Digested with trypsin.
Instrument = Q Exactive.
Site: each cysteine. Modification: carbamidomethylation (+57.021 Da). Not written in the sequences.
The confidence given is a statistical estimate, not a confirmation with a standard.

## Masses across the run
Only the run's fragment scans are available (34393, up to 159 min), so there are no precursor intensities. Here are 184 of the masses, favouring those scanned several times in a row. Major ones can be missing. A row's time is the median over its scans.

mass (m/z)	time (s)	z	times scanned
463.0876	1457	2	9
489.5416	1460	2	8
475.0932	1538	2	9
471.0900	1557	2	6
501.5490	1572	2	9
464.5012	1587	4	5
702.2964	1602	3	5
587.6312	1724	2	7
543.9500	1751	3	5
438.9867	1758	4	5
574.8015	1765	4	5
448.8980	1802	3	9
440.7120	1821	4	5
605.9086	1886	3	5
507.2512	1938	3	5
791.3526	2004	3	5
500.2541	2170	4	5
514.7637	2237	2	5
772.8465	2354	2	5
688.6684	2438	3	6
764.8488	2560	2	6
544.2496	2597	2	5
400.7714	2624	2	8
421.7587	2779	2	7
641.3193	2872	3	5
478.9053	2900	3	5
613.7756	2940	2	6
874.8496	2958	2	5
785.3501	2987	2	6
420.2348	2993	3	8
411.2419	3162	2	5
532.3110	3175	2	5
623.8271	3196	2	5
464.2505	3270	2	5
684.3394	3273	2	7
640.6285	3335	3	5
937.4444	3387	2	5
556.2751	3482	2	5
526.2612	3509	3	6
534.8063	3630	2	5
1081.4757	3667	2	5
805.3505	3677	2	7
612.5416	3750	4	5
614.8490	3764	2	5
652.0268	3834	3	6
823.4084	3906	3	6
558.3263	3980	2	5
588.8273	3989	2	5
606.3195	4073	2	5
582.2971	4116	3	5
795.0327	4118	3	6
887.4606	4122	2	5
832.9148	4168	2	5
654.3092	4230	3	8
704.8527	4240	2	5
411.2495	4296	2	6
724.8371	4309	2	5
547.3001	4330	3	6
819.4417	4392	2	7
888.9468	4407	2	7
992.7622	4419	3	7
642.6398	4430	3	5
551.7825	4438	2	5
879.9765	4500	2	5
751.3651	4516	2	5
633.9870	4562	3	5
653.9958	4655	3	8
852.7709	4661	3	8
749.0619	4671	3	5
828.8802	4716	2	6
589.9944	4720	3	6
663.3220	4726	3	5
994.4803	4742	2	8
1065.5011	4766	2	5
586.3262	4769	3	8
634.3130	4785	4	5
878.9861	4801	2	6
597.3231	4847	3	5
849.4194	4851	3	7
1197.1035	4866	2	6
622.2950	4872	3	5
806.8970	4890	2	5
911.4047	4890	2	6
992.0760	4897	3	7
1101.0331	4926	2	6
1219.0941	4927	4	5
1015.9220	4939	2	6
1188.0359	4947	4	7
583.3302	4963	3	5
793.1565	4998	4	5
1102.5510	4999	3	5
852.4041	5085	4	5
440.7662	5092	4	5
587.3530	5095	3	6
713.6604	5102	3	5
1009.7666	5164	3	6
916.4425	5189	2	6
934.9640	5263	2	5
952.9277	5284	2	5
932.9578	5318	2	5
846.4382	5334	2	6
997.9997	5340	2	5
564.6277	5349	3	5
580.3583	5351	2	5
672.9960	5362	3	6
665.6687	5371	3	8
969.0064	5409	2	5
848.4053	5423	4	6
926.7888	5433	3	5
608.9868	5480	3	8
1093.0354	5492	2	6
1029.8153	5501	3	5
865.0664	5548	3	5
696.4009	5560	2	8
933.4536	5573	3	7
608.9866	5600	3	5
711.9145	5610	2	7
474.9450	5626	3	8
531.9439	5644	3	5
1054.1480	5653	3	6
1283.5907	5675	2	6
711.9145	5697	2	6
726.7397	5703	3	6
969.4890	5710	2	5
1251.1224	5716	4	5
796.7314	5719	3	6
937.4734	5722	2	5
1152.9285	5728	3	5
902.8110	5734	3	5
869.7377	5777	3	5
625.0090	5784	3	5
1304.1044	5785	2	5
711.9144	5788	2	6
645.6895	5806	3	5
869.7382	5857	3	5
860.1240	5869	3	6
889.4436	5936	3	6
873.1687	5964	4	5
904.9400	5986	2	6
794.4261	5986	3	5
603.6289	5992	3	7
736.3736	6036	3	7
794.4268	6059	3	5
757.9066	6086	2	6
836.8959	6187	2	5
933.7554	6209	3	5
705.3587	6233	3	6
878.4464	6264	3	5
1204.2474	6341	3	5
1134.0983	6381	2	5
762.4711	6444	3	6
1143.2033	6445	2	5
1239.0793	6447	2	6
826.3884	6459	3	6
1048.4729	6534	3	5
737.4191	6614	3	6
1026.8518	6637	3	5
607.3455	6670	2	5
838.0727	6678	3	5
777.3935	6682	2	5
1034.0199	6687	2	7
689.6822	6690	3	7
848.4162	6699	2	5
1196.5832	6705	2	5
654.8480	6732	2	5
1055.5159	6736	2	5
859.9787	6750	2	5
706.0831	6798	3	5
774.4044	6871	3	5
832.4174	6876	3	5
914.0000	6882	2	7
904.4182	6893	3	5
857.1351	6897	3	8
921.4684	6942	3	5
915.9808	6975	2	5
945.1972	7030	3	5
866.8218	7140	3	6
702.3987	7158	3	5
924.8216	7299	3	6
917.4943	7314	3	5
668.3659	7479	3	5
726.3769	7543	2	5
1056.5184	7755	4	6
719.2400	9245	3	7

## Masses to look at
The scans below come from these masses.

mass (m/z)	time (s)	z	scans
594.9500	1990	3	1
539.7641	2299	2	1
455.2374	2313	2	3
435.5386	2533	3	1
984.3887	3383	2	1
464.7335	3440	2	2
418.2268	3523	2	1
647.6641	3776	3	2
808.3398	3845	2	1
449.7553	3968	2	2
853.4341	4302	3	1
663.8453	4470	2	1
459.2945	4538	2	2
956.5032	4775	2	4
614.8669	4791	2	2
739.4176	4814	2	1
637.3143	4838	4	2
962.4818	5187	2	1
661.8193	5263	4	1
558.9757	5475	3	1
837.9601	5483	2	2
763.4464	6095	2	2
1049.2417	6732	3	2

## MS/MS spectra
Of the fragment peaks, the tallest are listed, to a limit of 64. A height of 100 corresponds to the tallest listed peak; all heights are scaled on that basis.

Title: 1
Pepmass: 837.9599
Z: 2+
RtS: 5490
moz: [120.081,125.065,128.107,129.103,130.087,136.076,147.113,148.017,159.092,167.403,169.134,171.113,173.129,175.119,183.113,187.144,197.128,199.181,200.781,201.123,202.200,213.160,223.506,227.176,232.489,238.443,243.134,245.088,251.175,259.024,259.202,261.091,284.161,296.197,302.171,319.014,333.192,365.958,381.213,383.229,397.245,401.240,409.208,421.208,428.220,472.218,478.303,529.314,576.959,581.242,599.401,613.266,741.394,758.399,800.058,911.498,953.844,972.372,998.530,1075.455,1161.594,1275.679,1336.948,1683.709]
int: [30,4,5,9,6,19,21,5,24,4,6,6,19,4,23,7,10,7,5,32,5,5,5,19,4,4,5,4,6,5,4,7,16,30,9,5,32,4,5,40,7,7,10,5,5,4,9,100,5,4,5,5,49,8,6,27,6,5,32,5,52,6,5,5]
Marked peaks:
y1 +K: 147.113
y2 +W: 333.192
y4 +PV: 529.314
y6 +PD: 741.394
y8 +GL: 911.498
y9 +S: 998.530
y10 +Y: 1161.594
b2 +VT: 201.123
b4 +LS: 401.240
y1-18: 129.103
y1-17: 130.087
b2-18: 183.113
b3-18: 296.197
b4-18: 383.229
a2: 173.129
internal PV-28: 169.134
internal GL: 171.113
internal PV: 197.128
internal TLS-18: 284.161
internal TLS: 302.171
internal PDPV: 409.208
internal IYSG: 421.208
Y immonium: 136.076
W immonium: 159.092
Peptide matches:
* VTLSIYSGLPDPVWK (confidence 99%)

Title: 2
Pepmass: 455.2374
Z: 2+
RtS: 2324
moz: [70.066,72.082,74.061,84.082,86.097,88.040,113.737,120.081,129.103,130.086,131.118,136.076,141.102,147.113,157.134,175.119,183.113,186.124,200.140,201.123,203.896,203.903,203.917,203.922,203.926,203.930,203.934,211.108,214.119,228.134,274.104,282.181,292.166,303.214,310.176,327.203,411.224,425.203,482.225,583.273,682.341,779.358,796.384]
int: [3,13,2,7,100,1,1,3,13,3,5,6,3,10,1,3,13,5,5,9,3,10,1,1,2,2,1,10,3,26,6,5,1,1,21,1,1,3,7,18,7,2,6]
Marked peaks:
y1 +K: 147.113
y2 +Y: 310.176
y3 +D: 425.203
y4 +G: 482.225
y5 +T: 583.273
y6 +V: 682.341
y7 +N: 796.384
b2 +LN: 228.134
b3 +V: 327.203
y1-18: 129.103
y1-17: 130.086
y2-18: 292.166
y7-17: 779.358
b2-17: 211.108
b4-17: 411.224
a2: 200.140
internal VT-18: 183.113
internal NV-28: 186.124
internal VT: 201.123
internal NV: 214.119
internal TGD: 274.104
V immonium: 72.082
T immonium: 74.061
K-17 immonium: 84.082
L/I immonium: 86.097
D immonium: 88.040
Y immonium: 136.076
Peptide matches:
* LNVTGDYK (confidence 99%)

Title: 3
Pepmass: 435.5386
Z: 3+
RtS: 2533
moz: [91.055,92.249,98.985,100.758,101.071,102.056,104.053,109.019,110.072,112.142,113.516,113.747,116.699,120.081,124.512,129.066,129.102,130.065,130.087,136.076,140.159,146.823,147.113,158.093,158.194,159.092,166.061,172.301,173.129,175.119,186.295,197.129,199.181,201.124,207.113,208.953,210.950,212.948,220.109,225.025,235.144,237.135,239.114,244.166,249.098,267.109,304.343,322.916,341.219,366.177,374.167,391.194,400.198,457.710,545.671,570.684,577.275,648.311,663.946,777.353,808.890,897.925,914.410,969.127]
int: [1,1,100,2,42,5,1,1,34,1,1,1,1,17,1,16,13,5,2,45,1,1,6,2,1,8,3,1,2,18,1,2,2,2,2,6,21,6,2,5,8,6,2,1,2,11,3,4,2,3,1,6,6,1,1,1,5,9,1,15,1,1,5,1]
Marked peaks:
y1 +R: 175.119
y4 +WSE: 577.275
y5 +A: 648.311
y6 +E: 777.353
b2 +GA: 129.066
b4 +YV: 391.194
b8: 914.410
b8^2+: 457.710
y1-17: 158.093
y3-17: 374.167
a2: 101.071
internal VH: 237.135
internal HE-28: 239.114
internal HE-18: 249.098
internal HE: 267.109
internal VHE: 366.177
internal YVH: 400.198
E immonium: 102.056
H immonium: 110.072
Y immonium: 136.076
W immonium: 159.092
Peptide matches:
* GAYVHEAWSER (confidence 99%)

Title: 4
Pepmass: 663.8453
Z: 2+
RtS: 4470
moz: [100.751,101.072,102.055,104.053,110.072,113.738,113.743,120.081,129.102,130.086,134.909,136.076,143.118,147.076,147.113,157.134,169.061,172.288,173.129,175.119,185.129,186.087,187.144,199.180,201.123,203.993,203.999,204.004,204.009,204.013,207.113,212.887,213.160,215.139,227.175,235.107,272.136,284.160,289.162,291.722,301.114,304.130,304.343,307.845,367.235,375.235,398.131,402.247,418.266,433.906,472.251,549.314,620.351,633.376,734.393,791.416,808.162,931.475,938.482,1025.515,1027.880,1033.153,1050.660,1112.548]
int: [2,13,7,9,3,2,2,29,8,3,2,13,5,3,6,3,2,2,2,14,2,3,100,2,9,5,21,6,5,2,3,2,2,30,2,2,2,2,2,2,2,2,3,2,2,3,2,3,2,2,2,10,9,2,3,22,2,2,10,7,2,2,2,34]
Marked peaks:
y1 +R: 175.119
y2 +N: 289.162
y3 +L: 402.247
y4 +F: 549.314
y5 +A: 620.351
y6 +N: 734.393
y7 +G: 791.416
y8 +F: 938.482
y9 +S: 1025.515
y10 +S: 1112.548
b2 +TL: 215.139
y2-17: 272.136
b3-18: 284.160
a2: 187.144
internal LS-28: 173.129
internal NA: 186.087
internal LS: 201.123
internal SF-28: 207.113
internal SF: 235.107
F immonium: 120.081
Peptide matches:
* TLSSFGNAFLNR (confidence 99%)

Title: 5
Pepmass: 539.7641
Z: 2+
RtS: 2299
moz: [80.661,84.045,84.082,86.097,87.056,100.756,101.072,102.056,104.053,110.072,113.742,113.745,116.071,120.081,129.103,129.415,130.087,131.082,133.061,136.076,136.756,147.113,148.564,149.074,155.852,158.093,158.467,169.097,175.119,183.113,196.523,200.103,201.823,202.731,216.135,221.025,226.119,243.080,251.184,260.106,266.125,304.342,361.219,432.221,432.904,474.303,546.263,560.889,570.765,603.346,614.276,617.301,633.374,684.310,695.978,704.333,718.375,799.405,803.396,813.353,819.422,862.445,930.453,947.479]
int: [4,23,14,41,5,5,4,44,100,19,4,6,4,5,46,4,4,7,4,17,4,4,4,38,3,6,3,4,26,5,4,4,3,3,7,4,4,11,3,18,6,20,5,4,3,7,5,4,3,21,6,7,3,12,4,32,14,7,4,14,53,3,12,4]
Marked peaks:
y1 +R: 175.119
y3 +VS: 361.219
y4 +I: 474.303
y5 +E: 603.346
y6 +D: 718.375
y7 +T: 819.422
y8 +Q: 947.479
b2 +MQ: 260.106
y1-17: 158.093
y8-17: 930.453
b2-17: 243.080
E-18 immonium: 84.045
L/I immonium: 86.097
Q immonium: 101.072
E immonium: 102.056
M immonium: 104.053
Peptide matches:
* MQTDEIVSR (confidence 99%)

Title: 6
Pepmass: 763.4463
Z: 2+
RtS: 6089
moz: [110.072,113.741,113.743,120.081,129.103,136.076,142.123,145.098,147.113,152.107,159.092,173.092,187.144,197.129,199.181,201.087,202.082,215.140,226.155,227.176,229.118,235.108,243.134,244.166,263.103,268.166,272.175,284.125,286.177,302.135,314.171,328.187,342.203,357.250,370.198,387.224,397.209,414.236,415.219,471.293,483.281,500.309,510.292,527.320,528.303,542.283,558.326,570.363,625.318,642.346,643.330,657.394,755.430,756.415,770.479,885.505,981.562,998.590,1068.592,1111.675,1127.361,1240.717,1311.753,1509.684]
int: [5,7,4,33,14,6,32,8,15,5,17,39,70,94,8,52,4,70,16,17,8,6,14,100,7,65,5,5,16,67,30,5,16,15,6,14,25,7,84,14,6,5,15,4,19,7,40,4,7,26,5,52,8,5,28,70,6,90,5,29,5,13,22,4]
Marked peaks:
y1 +K: 147.113
y2 +P: 244.166
y3 +L: 357.250
y4 +N: 471.293
y5 +S: 558.326
y6 +V: 657.394
y7 +I: 770.479
y8 +D: 885.505
y9 +L: 998.590
y10 +I: 1111.675
y11 +E: 1240.717
y12 +A: 1311.753
b2 +IT: 215.140
b3 +A: 286.177
b4 +E: 415.219
b5 +I: 528.303
b7 +LD: 756.415
y1-18: 129.103
y2-18: 226.155
y9-17: 981.562
b2-18: 197.129
b3-18: 268.166
b4-18: 397.209
b5-18: 510.292
a2: 187.144
a4: 387.224
a5: 500.309
internal TA-28: 145.098
internal TA: 173.092
internal IL-28: 199.181
internal AE: 201.087
internal SN: 202.082
internal IL: 227.176
internal LD: 229.118
internal EI: 243.134
internal TAE-18: 284.125
internal TAE: 302.135
internal AEI: 314.171
internal DIV: 328.187
internal ILD: 342.203
internal IVSN: 414.236
Peptide matches:
* ITAEILDIVSNLPK (confidence 99%)

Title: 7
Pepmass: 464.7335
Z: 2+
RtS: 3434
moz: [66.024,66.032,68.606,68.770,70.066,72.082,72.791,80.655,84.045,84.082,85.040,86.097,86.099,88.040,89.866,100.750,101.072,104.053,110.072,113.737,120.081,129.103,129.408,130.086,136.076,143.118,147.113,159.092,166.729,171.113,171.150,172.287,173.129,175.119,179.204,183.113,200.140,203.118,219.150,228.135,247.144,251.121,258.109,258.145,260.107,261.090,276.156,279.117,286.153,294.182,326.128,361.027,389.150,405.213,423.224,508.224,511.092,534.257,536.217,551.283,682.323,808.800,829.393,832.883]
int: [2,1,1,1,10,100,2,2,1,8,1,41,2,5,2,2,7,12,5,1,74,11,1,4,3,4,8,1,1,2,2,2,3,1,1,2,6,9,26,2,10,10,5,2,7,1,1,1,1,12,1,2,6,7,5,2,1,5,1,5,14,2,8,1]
Marked peaks:
y1 +K: 147.113
y2 +F: 294.182
y3 +E: 423.224
y4 +Q: 551.283
y5 +M: 682.323
b2 +FV: 247.144
y1-18: 129.103
y1-17: 130.086
y3-18: 405.213
y4-17: 534.257
a2: 219.150
internal QE: 258.109
internal MQ: 260.107
internal MQE: 389.150
internal MQEF: 536.217
V immonium: 72.082
E-18 immonium: 84.045
K-17 immonium: 84.082
Q immonium: 101.072
M immonium: 104.053
F immonium: 120.081
Peptide matches:
* FVMQEFK (confidence 90%)

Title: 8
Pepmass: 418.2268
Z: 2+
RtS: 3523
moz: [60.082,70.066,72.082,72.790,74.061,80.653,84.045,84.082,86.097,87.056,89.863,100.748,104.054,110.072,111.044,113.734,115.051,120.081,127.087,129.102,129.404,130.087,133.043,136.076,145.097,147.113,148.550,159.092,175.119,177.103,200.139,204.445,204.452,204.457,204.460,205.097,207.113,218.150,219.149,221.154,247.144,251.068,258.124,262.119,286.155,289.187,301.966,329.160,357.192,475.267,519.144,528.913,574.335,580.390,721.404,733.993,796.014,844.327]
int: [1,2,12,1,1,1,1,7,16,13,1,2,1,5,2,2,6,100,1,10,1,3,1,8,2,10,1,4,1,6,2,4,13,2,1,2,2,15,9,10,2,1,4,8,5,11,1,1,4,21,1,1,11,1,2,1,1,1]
Marked peaks:
y1 +K: 147.113
y2 +A: 218.150
y3 +A: 289.187
y4 +W: 475.267
y5 +V: 574.335
y6 +F: 721.404
b2 +GG: 115.051
b3 +F: 262.119
y1-18: 129.102
y1-17: 130.087
y2-18: 200.139
a2: 87.056
internal GF-28: 177.103
internal GF: 205.097
internal FV-28: 219.149
internal FV: 247.144
internal WA: 258.124
internal VW: 286.155
internal WAA: 329.160
internal VWA: 357.192
V immonium: 72.082
K-17 immonium: 84.082
F immonium: 120.081
W immonium: 159.092
Peptide matches:
* GGFVWAAK (confidence 99%)

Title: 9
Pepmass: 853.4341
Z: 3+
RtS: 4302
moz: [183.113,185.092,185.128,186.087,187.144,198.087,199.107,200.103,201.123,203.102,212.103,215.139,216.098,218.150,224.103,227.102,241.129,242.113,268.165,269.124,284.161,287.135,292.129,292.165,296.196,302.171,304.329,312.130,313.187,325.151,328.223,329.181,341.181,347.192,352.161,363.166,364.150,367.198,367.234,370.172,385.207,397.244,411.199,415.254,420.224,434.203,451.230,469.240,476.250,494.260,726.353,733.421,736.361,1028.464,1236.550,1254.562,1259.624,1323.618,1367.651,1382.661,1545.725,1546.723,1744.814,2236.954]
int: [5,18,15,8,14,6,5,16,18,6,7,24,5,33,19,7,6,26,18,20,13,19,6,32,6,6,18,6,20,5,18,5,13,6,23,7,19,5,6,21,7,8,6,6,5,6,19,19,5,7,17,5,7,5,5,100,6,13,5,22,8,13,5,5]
Marked peaks:
y2 +AK: 218.150
y3 +E: 347.192
y4 +F: 494.260
y6 +NQ: 736.361
y8 +EY: 1028.464
y10 +PE: 1254.562
y11 +K: 1382.661
y12 +Y: 1545.725
y14 +AQ: 1744.814
b3 +GAG: 186.087
b4 +T: 287.135
y2-17: 201.123
y3-18: 329.181
y4-18: 476.250
y10-18: 1236.550
b4-18: 269.124
b5-18: 370.172
b6-18: 469.240
internal TTV-18: 284.161
internal TTV: 302.171
internal IAQ: 313.187
internal TII: 328.223
internal AQY: 363.166
internal TVTI: 415.254
internal QYK: 420.224
y12 isotope: 1546.723
Peptide matches:
* GAGTTVTIIAQYKPEEYNQFEAK (confidence 99%)

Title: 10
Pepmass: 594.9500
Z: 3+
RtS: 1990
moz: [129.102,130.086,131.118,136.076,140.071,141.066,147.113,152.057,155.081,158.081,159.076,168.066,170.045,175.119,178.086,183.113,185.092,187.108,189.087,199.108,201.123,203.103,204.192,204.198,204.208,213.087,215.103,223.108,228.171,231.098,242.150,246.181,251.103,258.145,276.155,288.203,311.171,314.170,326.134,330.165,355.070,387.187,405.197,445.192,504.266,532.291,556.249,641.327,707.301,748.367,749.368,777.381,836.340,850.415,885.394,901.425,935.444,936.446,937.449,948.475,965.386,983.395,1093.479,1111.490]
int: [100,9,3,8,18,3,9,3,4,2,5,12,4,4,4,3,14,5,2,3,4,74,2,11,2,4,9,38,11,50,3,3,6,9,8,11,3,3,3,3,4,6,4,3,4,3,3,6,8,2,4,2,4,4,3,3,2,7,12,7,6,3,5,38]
Marked peaks:
y1 +K: 147.113
y2 +E: 276.155
y3 +E: 405.197
y3^2+: 203.103
y4 +V: 504.266
y5 +H: 641.327
y7 +EN(deam): 885.394
y9 +PE: 1111.490
y9^2+: 556.249
b2 +TE: 231.098
b3 +V: 330.165
b4 +D: 445.192
y1-18: 129.102
y1-17: 130.086
y2-18: 258.145
y3-18: 387.187
y9-18: 1093.479
b2-18: 213.087
internal VDV: 314.170
internal PEEN(deam)HV: 707.301
Peptide matches:
* TEVDVKPEEN(deam)HVEEK (confidence 95%)

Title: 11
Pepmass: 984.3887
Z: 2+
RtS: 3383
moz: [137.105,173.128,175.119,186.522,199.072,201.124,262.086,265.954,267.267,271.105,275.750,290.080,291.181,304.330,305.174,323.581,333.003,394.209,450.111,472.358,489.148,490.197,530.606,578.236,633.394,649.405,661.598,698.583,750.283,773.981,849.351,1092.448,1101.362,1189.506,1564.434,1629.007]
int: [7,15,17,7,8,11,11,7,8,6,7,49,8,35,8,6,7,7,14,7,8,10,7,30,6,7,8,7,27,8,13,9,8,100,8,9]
Marked peaks:
y1 +R: 175.119
y4 +QCD: 578.236
y6 +GD: 750.283
y7 +V: 849.351
y9 +GW: 1092.448
y10 +P: 1189.506
b2 +SL: 201.124
b4 +CE: 490.197
a2: 173.128
internal CE-28: 262.086
internal CE: 290.080
internal CEC: 450.111
Peptide matches:
* SLCECEPGWVGDQCDR (confidence 99%)

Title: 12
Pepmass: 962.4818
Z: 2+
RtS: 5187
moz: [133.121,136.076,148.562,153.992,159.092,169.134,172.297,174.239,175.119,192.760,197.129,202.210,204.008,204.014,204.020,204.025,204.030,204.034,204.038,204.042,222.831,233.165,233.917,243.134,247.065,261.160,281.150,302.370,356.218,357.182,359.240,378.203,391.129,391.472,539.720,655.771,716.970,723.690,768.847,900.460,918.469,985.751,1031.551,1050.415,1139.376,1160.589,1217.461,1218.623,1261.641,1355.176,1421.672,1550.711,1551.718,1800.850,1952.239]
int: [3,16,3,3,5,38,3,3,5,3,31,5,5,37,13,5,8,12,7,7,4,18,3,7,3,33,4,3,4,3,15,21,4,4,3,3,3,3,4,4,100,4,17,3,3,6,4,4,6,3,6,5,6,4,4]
Marked peaks:
y1 +R: 175.119
y3 +AI: 359.240
y8: 918.469
y9 +L: 1031.551
y10 +E: 1160.589
y11 +T: 1261.641
y12 +C: 1421.672
y13 +E: 1550.711
b2 +FL: 261.160
y8-18: 900.460
a2: 233.165
internal LE: 243.134
internal LLE: 356.218
internal ECT: 391.129
Y immonium: 136.076
y13 isotope: 1551.718
Peptide matches:
* FLLECTELPPYSDAIR (confidence 99%)

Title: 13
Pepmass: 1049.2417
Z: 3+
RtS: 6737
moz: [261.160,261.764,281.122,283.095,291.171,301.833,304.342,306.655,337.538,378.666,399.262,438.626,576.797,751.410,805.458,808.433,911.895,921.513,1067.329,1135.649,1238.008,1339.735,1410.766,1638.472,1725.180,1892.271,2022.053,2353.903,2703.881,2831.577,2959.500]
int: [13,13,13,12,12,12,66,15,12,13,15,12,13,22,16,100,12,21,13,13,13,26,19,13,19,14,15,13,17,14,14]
Marked peaks:
y7: 751.410
y8 +G: 808.433
y9 +L: 921.513
y11 +TL: 1135.649
y13 +GF: 1339.735
y14 +A: 1410.766
b8: 805.458
Peptide matches:
* TVPHGLVTPLGSYSGLGVAGFTLLGGTGFLTR (confidence 60%)

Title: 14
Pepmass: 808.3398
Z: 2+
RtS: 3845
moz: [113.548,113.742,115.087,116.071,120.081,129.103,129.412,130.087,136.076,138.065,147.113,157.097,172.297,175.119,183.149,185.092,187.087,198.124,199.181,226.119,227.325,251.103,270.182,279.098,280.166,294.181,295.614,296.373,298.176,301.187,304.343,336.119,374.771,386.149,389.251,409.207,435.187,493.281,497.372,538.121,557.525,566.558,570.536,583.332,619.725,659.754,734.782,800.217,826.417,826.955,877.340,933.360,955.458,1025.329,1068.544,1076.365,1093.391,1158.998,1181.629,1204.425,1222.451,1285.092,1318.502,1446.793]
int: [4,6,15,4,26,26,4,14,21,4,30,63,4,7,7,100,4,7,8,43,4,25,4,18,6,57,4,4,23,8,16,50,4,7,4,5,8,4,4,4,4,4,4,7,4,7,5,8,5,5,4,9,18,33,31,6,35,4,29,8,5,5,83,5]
Marked peaks:
y1 +K: 147.113
y2 +F: 294.181
y3 +D: 409.207
y7: 933.360
y8 +C: 1093.391
y10 +PQ: 1318.502
y10^2+: 659.754
b2 +SP: 185.092
b3 +I: 298.176
y1-18: 129.103
y1-17: 130.087
y8-17: 1076.365
y9-17: 1204.425
b3-18: 280.166
a2: 157.097
a3: 270.182
internal PQ-28: 198.124
internal PQ: 226.119
internal PQC: 386.149
internal CGCC: 538.121
F immonium: 120.081
Peptide matches:
* SPIPQCGCCFDFK (confidence 99%)

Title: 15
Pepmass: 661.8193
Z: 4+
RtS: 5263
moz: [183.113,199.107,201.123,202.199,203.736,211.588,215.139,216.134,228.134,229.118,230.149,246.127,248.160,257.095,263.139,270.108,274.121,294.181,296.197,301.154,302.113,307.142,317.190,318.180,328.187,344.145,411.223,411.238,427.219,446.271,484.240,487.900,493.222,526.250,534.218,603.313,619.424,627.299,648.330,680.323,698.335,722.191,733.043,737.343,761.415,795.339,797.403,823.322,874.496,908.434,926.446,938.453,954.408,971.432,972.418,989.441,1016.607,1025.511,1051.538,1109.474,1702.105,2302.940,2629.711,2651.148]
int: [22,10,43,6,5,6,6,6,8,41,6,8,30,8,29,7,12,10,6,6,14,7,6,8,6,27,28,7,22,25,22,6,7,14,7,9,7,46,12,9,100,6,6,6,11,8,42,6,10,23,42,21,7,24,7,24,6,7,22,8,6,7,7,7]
Marked peaks:
y2 +TK: 248.160
y3 +Y: 411.223
y4 +D: 526.250
y5 +T: 627.299
y6 +A: 698.335
y7 +V: 797.403
y8 +E: 926.446
y9 +V: 1025.511
b9: 989.441
y2-18: 230.149
y6-18: 680.323
y8-18: 908.434
b9-18: 971.432
b9-17: 972.418
internal SL-18: 183.113
internal PT: 199.107
internal SL: 201.123
internal TI: 215.139
internal ID: 229.118
internal VEV: 328.187
internal PTID: 427.219
internal PTIDG: 484.240
Peptide matches:
* QDHEAAHSLPTIDGFVEVATDYTK (confidence 90%)

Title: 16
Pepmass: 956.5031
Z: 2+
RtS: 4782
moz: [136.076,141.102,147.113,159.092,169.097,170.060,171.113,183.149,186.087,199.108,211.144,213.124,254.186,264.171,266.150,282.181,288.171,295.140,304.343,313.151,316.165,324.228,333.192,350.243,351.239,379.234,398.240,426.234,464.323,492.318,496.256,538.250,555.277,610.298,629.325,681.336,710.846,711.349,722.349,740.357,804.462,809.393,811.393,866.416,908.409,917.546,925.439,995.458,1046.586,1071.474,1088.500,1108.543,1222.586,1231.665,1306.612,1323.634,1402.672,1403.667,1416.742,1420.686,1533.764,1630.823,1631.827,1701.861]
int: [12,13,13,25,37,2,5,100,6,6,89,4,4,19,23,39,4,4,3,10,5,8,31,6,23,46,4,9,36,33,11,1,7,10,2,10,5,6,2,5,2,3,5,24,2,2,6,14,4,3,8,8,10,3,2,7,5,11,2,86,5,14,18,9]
Marked peaks:
y1 +K: 147.113
y2 +W: 333.192
y3 +Y: 496.256
y4 +N: 610.298
y5 +A: 681.336
y6 +Q: 809.393
y7 +G: 866.416
y8 +E: 995.458
y9 +L: 1108.543
y10 +N: 1222.586
y11 +T: 1323.634
y12 +P: 1420.686
y12^2+: 710.846
y13 +I: 1533.764
y14 +P: 1630.823
y15 +A: 1701.861
b2 +LP: 211.144
b3 +A: 282.181
b4 +P: 379.234
b5 +I: 492.318
b8 +PTN: 804.462
b9 +L: 917.546
b10 +E: 1046.586
b12 +GQ: 1231.665
b14 +AN: 1416.742
y2-17: 316.165
y11-17: 1306.612
y12-18: 1402.672
y12-17: 1403.667
b3-18: 264.171
a2: 183.149
a3: 254.186
a4: 351.239
a5: 464.323
internal PA-28: 141.102
internal PA: 169.097
internal PT-28: 171.113
internal GQ: 186.087
internal PT: 199.108
internal PAP: 266.150
internal PTN-18: 295.140
internal PTN: 313.151
internal IPTN: 426.234
internal PTNLE: 555.277
Y immonium: 136.076
W immonium: 159.092
y12^2+ isotope: 711.349
y14 isotope: 1631.827
Peptide matches:
* LPAPIPTNLEGQANYWK (confidence 99%)

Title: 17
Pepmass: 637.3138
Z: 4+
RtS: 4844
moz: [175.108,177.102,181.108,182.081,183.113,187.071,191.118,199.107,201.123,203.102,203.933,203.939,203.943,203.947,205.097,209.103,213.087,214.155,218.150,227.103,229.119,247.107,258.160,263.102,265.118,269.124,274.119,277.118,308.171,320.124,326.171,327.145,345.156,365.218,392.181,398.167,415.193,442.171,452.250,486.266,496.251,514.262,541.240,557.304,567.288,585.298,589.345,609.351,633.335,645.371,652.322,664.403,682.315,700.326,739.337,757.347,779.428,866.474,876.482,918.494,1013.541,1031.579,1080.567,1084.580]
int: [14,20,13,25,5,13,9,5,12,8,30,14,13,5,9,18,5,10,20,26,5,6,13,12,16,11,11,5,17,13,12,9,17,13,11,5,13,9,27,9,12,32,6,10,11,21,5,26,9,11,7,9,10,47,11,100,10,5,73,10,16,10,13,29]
Marked peaks:
y2 +AK: 218.150
y3 +F: 365.218
y3^2+: 183.113
y4 +S: 452.250
y6 +LV: 664.403
y7 +D: 779.428
y8 +P: 876.482
y9 +H: 1013.541
y10 +A: 1084.580
b3 +ERE: 415.193
b4 +V: 514.262
b5 +A: 585.298
b6 +D: 700.326
b7 +G: 757.347
y2-17: 201.123
b2-17: 269.124
b3-17: 398.167
b4-18: 496.251
b5-18: 567.288
b6-18: 682.315
b7-18: 739.337
a4: 486.266
a5: 557.304
internal GF-28: 177.102
internal AH-28: 181.108
internal AD: 187.071
internal GF: 205.097
internal AH: 209.103
internal PD: 213.087
internal EV: 229.119
internal FD: 263.102
internal VAH: 308.171
internal DGF: 320.124
internal PDL: 326.171
internal GTW-18: 327.145
internal GTW: 345.156
Peptide matches:
* EREVADGFDGTWVAHPDLVSFAK (confidence 99%)

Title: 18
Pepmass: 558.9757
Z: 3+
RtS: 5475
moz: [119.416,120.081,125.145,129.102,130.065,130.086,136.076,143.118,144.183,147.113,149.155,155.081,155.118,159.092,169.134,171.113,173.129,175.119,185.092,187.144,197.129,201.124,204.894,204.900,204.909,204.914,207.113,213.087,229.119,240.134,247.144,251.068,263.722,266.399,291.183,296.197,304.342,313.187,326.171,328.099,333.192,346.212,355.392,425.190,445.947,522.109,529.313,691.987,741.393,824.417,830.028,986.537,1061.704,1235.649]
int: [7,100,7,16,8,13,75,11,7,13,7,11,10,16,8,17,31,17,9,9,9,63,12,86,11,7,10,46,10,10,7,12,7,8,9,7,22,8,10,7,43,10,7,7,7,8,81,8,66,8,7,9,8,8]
The same neutral mass as scan 1, in a different charge state and at about the same time. Recurring here: scan 1's b2, y1, y2, y4 and y6.
Marked peaks:
y1 +K: 147.113
y2 +W: 333.192
y4 +PV: 529.313
y6 +PD: 741.393
b2 +VT: 201.124
y1-18: 129.102
y1-17: 130.086
b3-18: 296.197
a2: 173.129
internal LPD: 326.171
Y immonium: 136.076
W immonium: 159.092
Peptide matches:
* VTLSIYSGLPDPVWK (confidence 90%)

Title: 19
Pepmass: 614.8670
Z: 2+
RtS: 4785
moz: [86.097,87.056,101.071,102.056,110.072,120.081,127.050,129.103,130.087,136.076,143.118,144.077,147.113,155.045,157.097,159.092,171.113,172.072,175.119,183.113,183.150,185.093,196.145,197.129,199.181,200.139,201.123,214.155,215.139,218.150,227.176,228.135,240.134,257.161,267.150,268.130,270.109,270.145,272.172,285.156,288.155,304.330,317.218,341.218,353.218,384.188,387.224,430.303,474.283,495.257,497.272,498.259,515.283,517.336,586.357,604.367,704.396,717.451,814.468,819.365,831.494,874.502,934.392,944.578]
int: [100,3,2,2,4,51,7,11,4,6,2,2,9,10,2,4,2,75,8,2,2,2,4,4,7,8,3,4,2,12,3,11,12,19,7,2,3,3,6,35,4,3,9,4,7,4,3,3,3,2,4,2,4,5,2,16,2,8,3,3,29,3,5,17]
Marked peaks:
y1 +K: 147.113
y2 +A: 218.150
y3 +V: 317.218
y4 +L: 430.303
y5 +S: 517.336
y6 +S: 604.367
y7 +L: 717.451
y8 +N: 831.494
y9 +I: 944.578
y11^2+ +NI: 586.357
b2 +GN: 172.072
b3 +I: 285.156
y1-18: 129.103
y1-17: 130.087
y2-18: 200.139
y2-17: 201.123
y8-17: 814.468
b2-17: 155.045
b3-17: 268.130
b5-17: 495.257
a2: 144.077
a3: 257.161
internal VA-28: 143.118
internal VA: 171.113
internal II-28: 199.181
internal II: 227.176
internal NI: 228.135
internal LSS-18: 270.145
internal LSS: 288.155
internal NII: 341.218
internal SSLV: 387.224
L/I immonium: 86.097
N immonium: 87.056
Peptide matches:
* GNIINLSSLVAK (confidence 99%)

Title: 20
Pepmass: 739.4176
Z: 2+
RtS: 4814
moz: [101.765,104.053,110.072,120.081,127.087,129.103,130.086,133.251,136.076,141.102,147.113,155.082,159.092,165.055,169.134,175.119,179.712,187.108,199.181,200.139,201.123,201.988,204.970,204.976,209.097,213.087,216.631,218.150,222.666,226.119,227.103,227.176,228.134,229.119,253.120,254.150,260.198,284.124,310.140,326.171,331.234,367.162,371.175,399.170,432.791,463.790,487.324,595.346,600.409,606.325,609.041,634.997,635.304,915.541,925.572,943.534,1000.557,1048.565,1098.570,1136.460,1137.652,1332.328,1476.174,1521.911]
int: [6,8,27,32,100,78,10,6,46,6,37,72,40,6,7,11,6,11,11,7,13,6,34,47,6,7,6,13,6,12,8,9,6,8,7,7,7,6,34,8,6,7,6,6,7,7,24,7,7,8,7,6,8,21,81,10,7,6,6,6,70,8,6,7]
Marked peaks:
y1 +K: 147.113
y2 +A: 218.150
y3 +L: 331.234
y5 +GV: 487.324
y6 +L: 600.409
y9 +PID: 925.572
y11 +PD: 1137.652
b2 +VS: 187.108
y1-18: 129.103
y1-17: 130.086
y2-18: 200.139
y2-17: 201.123
b3-18: 226.119
internal PPD: 310.140
internal DPI: 326.171
internal GPPD: 367.162
internal PIDLGV: 595.346
internal PPDPID: 635.304
Peptide matches:
* VSGPPDPIDLGVLAK (confidence 99%)

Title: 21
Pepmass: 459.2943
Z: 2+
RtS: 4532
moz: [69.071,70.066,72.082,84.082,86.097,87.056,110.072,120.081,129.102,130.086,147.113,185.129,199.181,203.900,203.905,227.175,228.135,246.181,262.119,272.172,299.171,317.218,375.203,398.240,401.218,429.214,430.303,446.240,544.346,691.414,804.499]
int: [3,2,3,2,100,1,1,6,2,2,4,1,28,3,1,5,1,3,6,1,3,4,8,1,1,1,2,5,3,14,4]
Marked peaks:
y1 +K: 147.113
y2 +V: 246.181
y3 +A: 317.218
y4 +L: 430.303
y5 +N: 544.346
y6 +F: 691.414
y7 +L: 804.499
b2 +IL: 227.175
y1-18: 129.102
y1-17: 130.086
a2: 199.181
internal LA: 185.129
internal NL: 228.135
internal FN: 262.119
internal NLA: 299.171
internal LFN: 375.203
internal NLAV: 398.240
internal FNLA: 446.240
V immonium: 72.082
K-17 immonium: 84.082
L/I immonium: 86.097
N immonium: 87.056
F immonium: 120.081
Peptide matches:
* ILFNLAVK (confidence 99%)

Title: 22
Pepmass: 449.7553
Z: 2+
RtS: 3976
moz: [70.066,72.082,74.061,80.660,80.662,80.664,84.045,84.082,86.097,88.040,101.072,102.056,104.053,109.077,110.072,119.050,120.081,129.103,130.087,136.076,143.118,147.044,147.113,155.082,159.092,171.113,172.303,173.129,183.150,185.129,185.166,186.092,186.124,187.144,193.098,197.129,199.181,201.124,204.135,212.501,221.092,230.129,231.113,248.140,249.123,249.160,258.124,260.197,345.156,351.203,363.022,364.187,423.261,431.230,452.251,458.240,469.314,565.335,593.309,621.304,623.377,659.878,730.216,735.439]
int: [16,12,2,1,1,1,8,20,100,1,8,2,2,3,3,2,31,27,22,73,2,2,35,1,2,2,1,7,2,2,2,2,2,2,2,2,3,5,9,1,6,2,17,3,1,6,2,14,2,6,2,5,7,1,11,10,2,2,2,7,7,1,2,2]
Marked peaks:
y1 +K: 147.113
y2 +G: 204.135
y3 +F: 351.203
y4 +T: 452.251
y5 +I: 565.335
y7 +GI: 735.439
b2 +YG: 221.092
y1-18: 129.103
y1-17: 130.087
y2-18: 186.124
a2: 193.098
internal GI-28: 143.118
internal GI: 171.113
internal TF-18: 231.113
internal TF: 249.123
T immonium: 74.061
K-17 immonium: 84.082
L/I immonium: 86.097
F immonium: 120.081
Y immonium: 136.076
Peptide matches:
* YGIITFGK (confidence 98%)

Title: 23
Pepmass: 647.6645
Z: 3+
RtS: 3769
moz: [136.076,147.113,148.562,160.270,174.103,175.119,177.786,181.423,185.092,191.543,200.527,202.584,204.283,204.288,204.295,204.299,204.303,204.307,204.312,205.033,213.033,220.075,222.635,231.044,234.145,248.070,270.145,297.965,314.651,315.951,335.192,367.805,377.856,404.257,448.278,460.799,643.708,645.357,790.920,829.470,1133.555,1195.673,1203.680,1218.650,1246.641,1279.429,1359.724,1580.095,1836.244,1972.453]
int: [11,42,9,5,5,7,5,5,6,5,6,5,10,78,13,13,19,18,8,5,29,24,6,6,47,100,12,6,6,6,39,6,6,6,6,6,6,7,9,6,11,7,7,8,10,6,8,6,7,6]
Marked peaks:
y1 +K: 147.113
y2 +S: 234.145
y3 +T: 335.192
y4 +I: 448.278
y14^2+: 790.920
b2 +SC: 248.070
a2: 220.075
Peptide matches:
* SCIGTTVNREDLFITSK (confidence 90%)

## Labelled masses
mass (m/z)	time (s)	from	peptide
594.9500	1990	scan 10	TEVDVKPEEN(deam)HVEEK
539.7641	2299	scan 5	MQTDEIVSR
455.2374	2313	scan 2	LNVTGDYK
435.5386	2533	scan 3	GAYVHEAWSER
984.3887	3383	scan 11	SLCECEPGWVGDQCDR
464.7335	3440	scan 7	FVMQEFK
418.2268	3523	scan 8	GGFVWAAK
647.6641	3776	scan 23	SCIGTTVNREDLFITSK
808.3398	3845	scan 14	SPIPQCGCCFDFK
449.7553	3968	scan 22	YGIITFGK
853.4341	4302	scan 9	GAGTTVTIIAQYKPEEYNQFEAK
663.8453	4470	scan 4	TLSSFGNAFLNR
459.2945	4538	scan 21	ILFNLAVK
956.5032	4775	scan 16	LPAPIPTNLEGQANYWK
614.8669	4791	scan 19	GNIINLSSLVAK
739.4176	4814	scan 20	VSGPPDPIDLGVLAK
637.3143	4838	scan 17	EREVADGFDGTWVAHPDLVSFAK
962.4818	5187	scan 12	FLLECTELPPYSDAIR
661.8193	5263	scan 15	QDHEAAHSLPTIDGFVEVATDYTK
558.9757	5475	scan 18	VTLSIYSGLPDPVWK
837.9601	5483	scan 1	VTLSIYSGLPDPVWK
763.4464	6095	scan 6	ITAEILDIVSNLPK
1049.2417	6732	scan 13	TVPHGLVTPLGSYSGLGVAGFTLLGGTGFLTR (uncertain)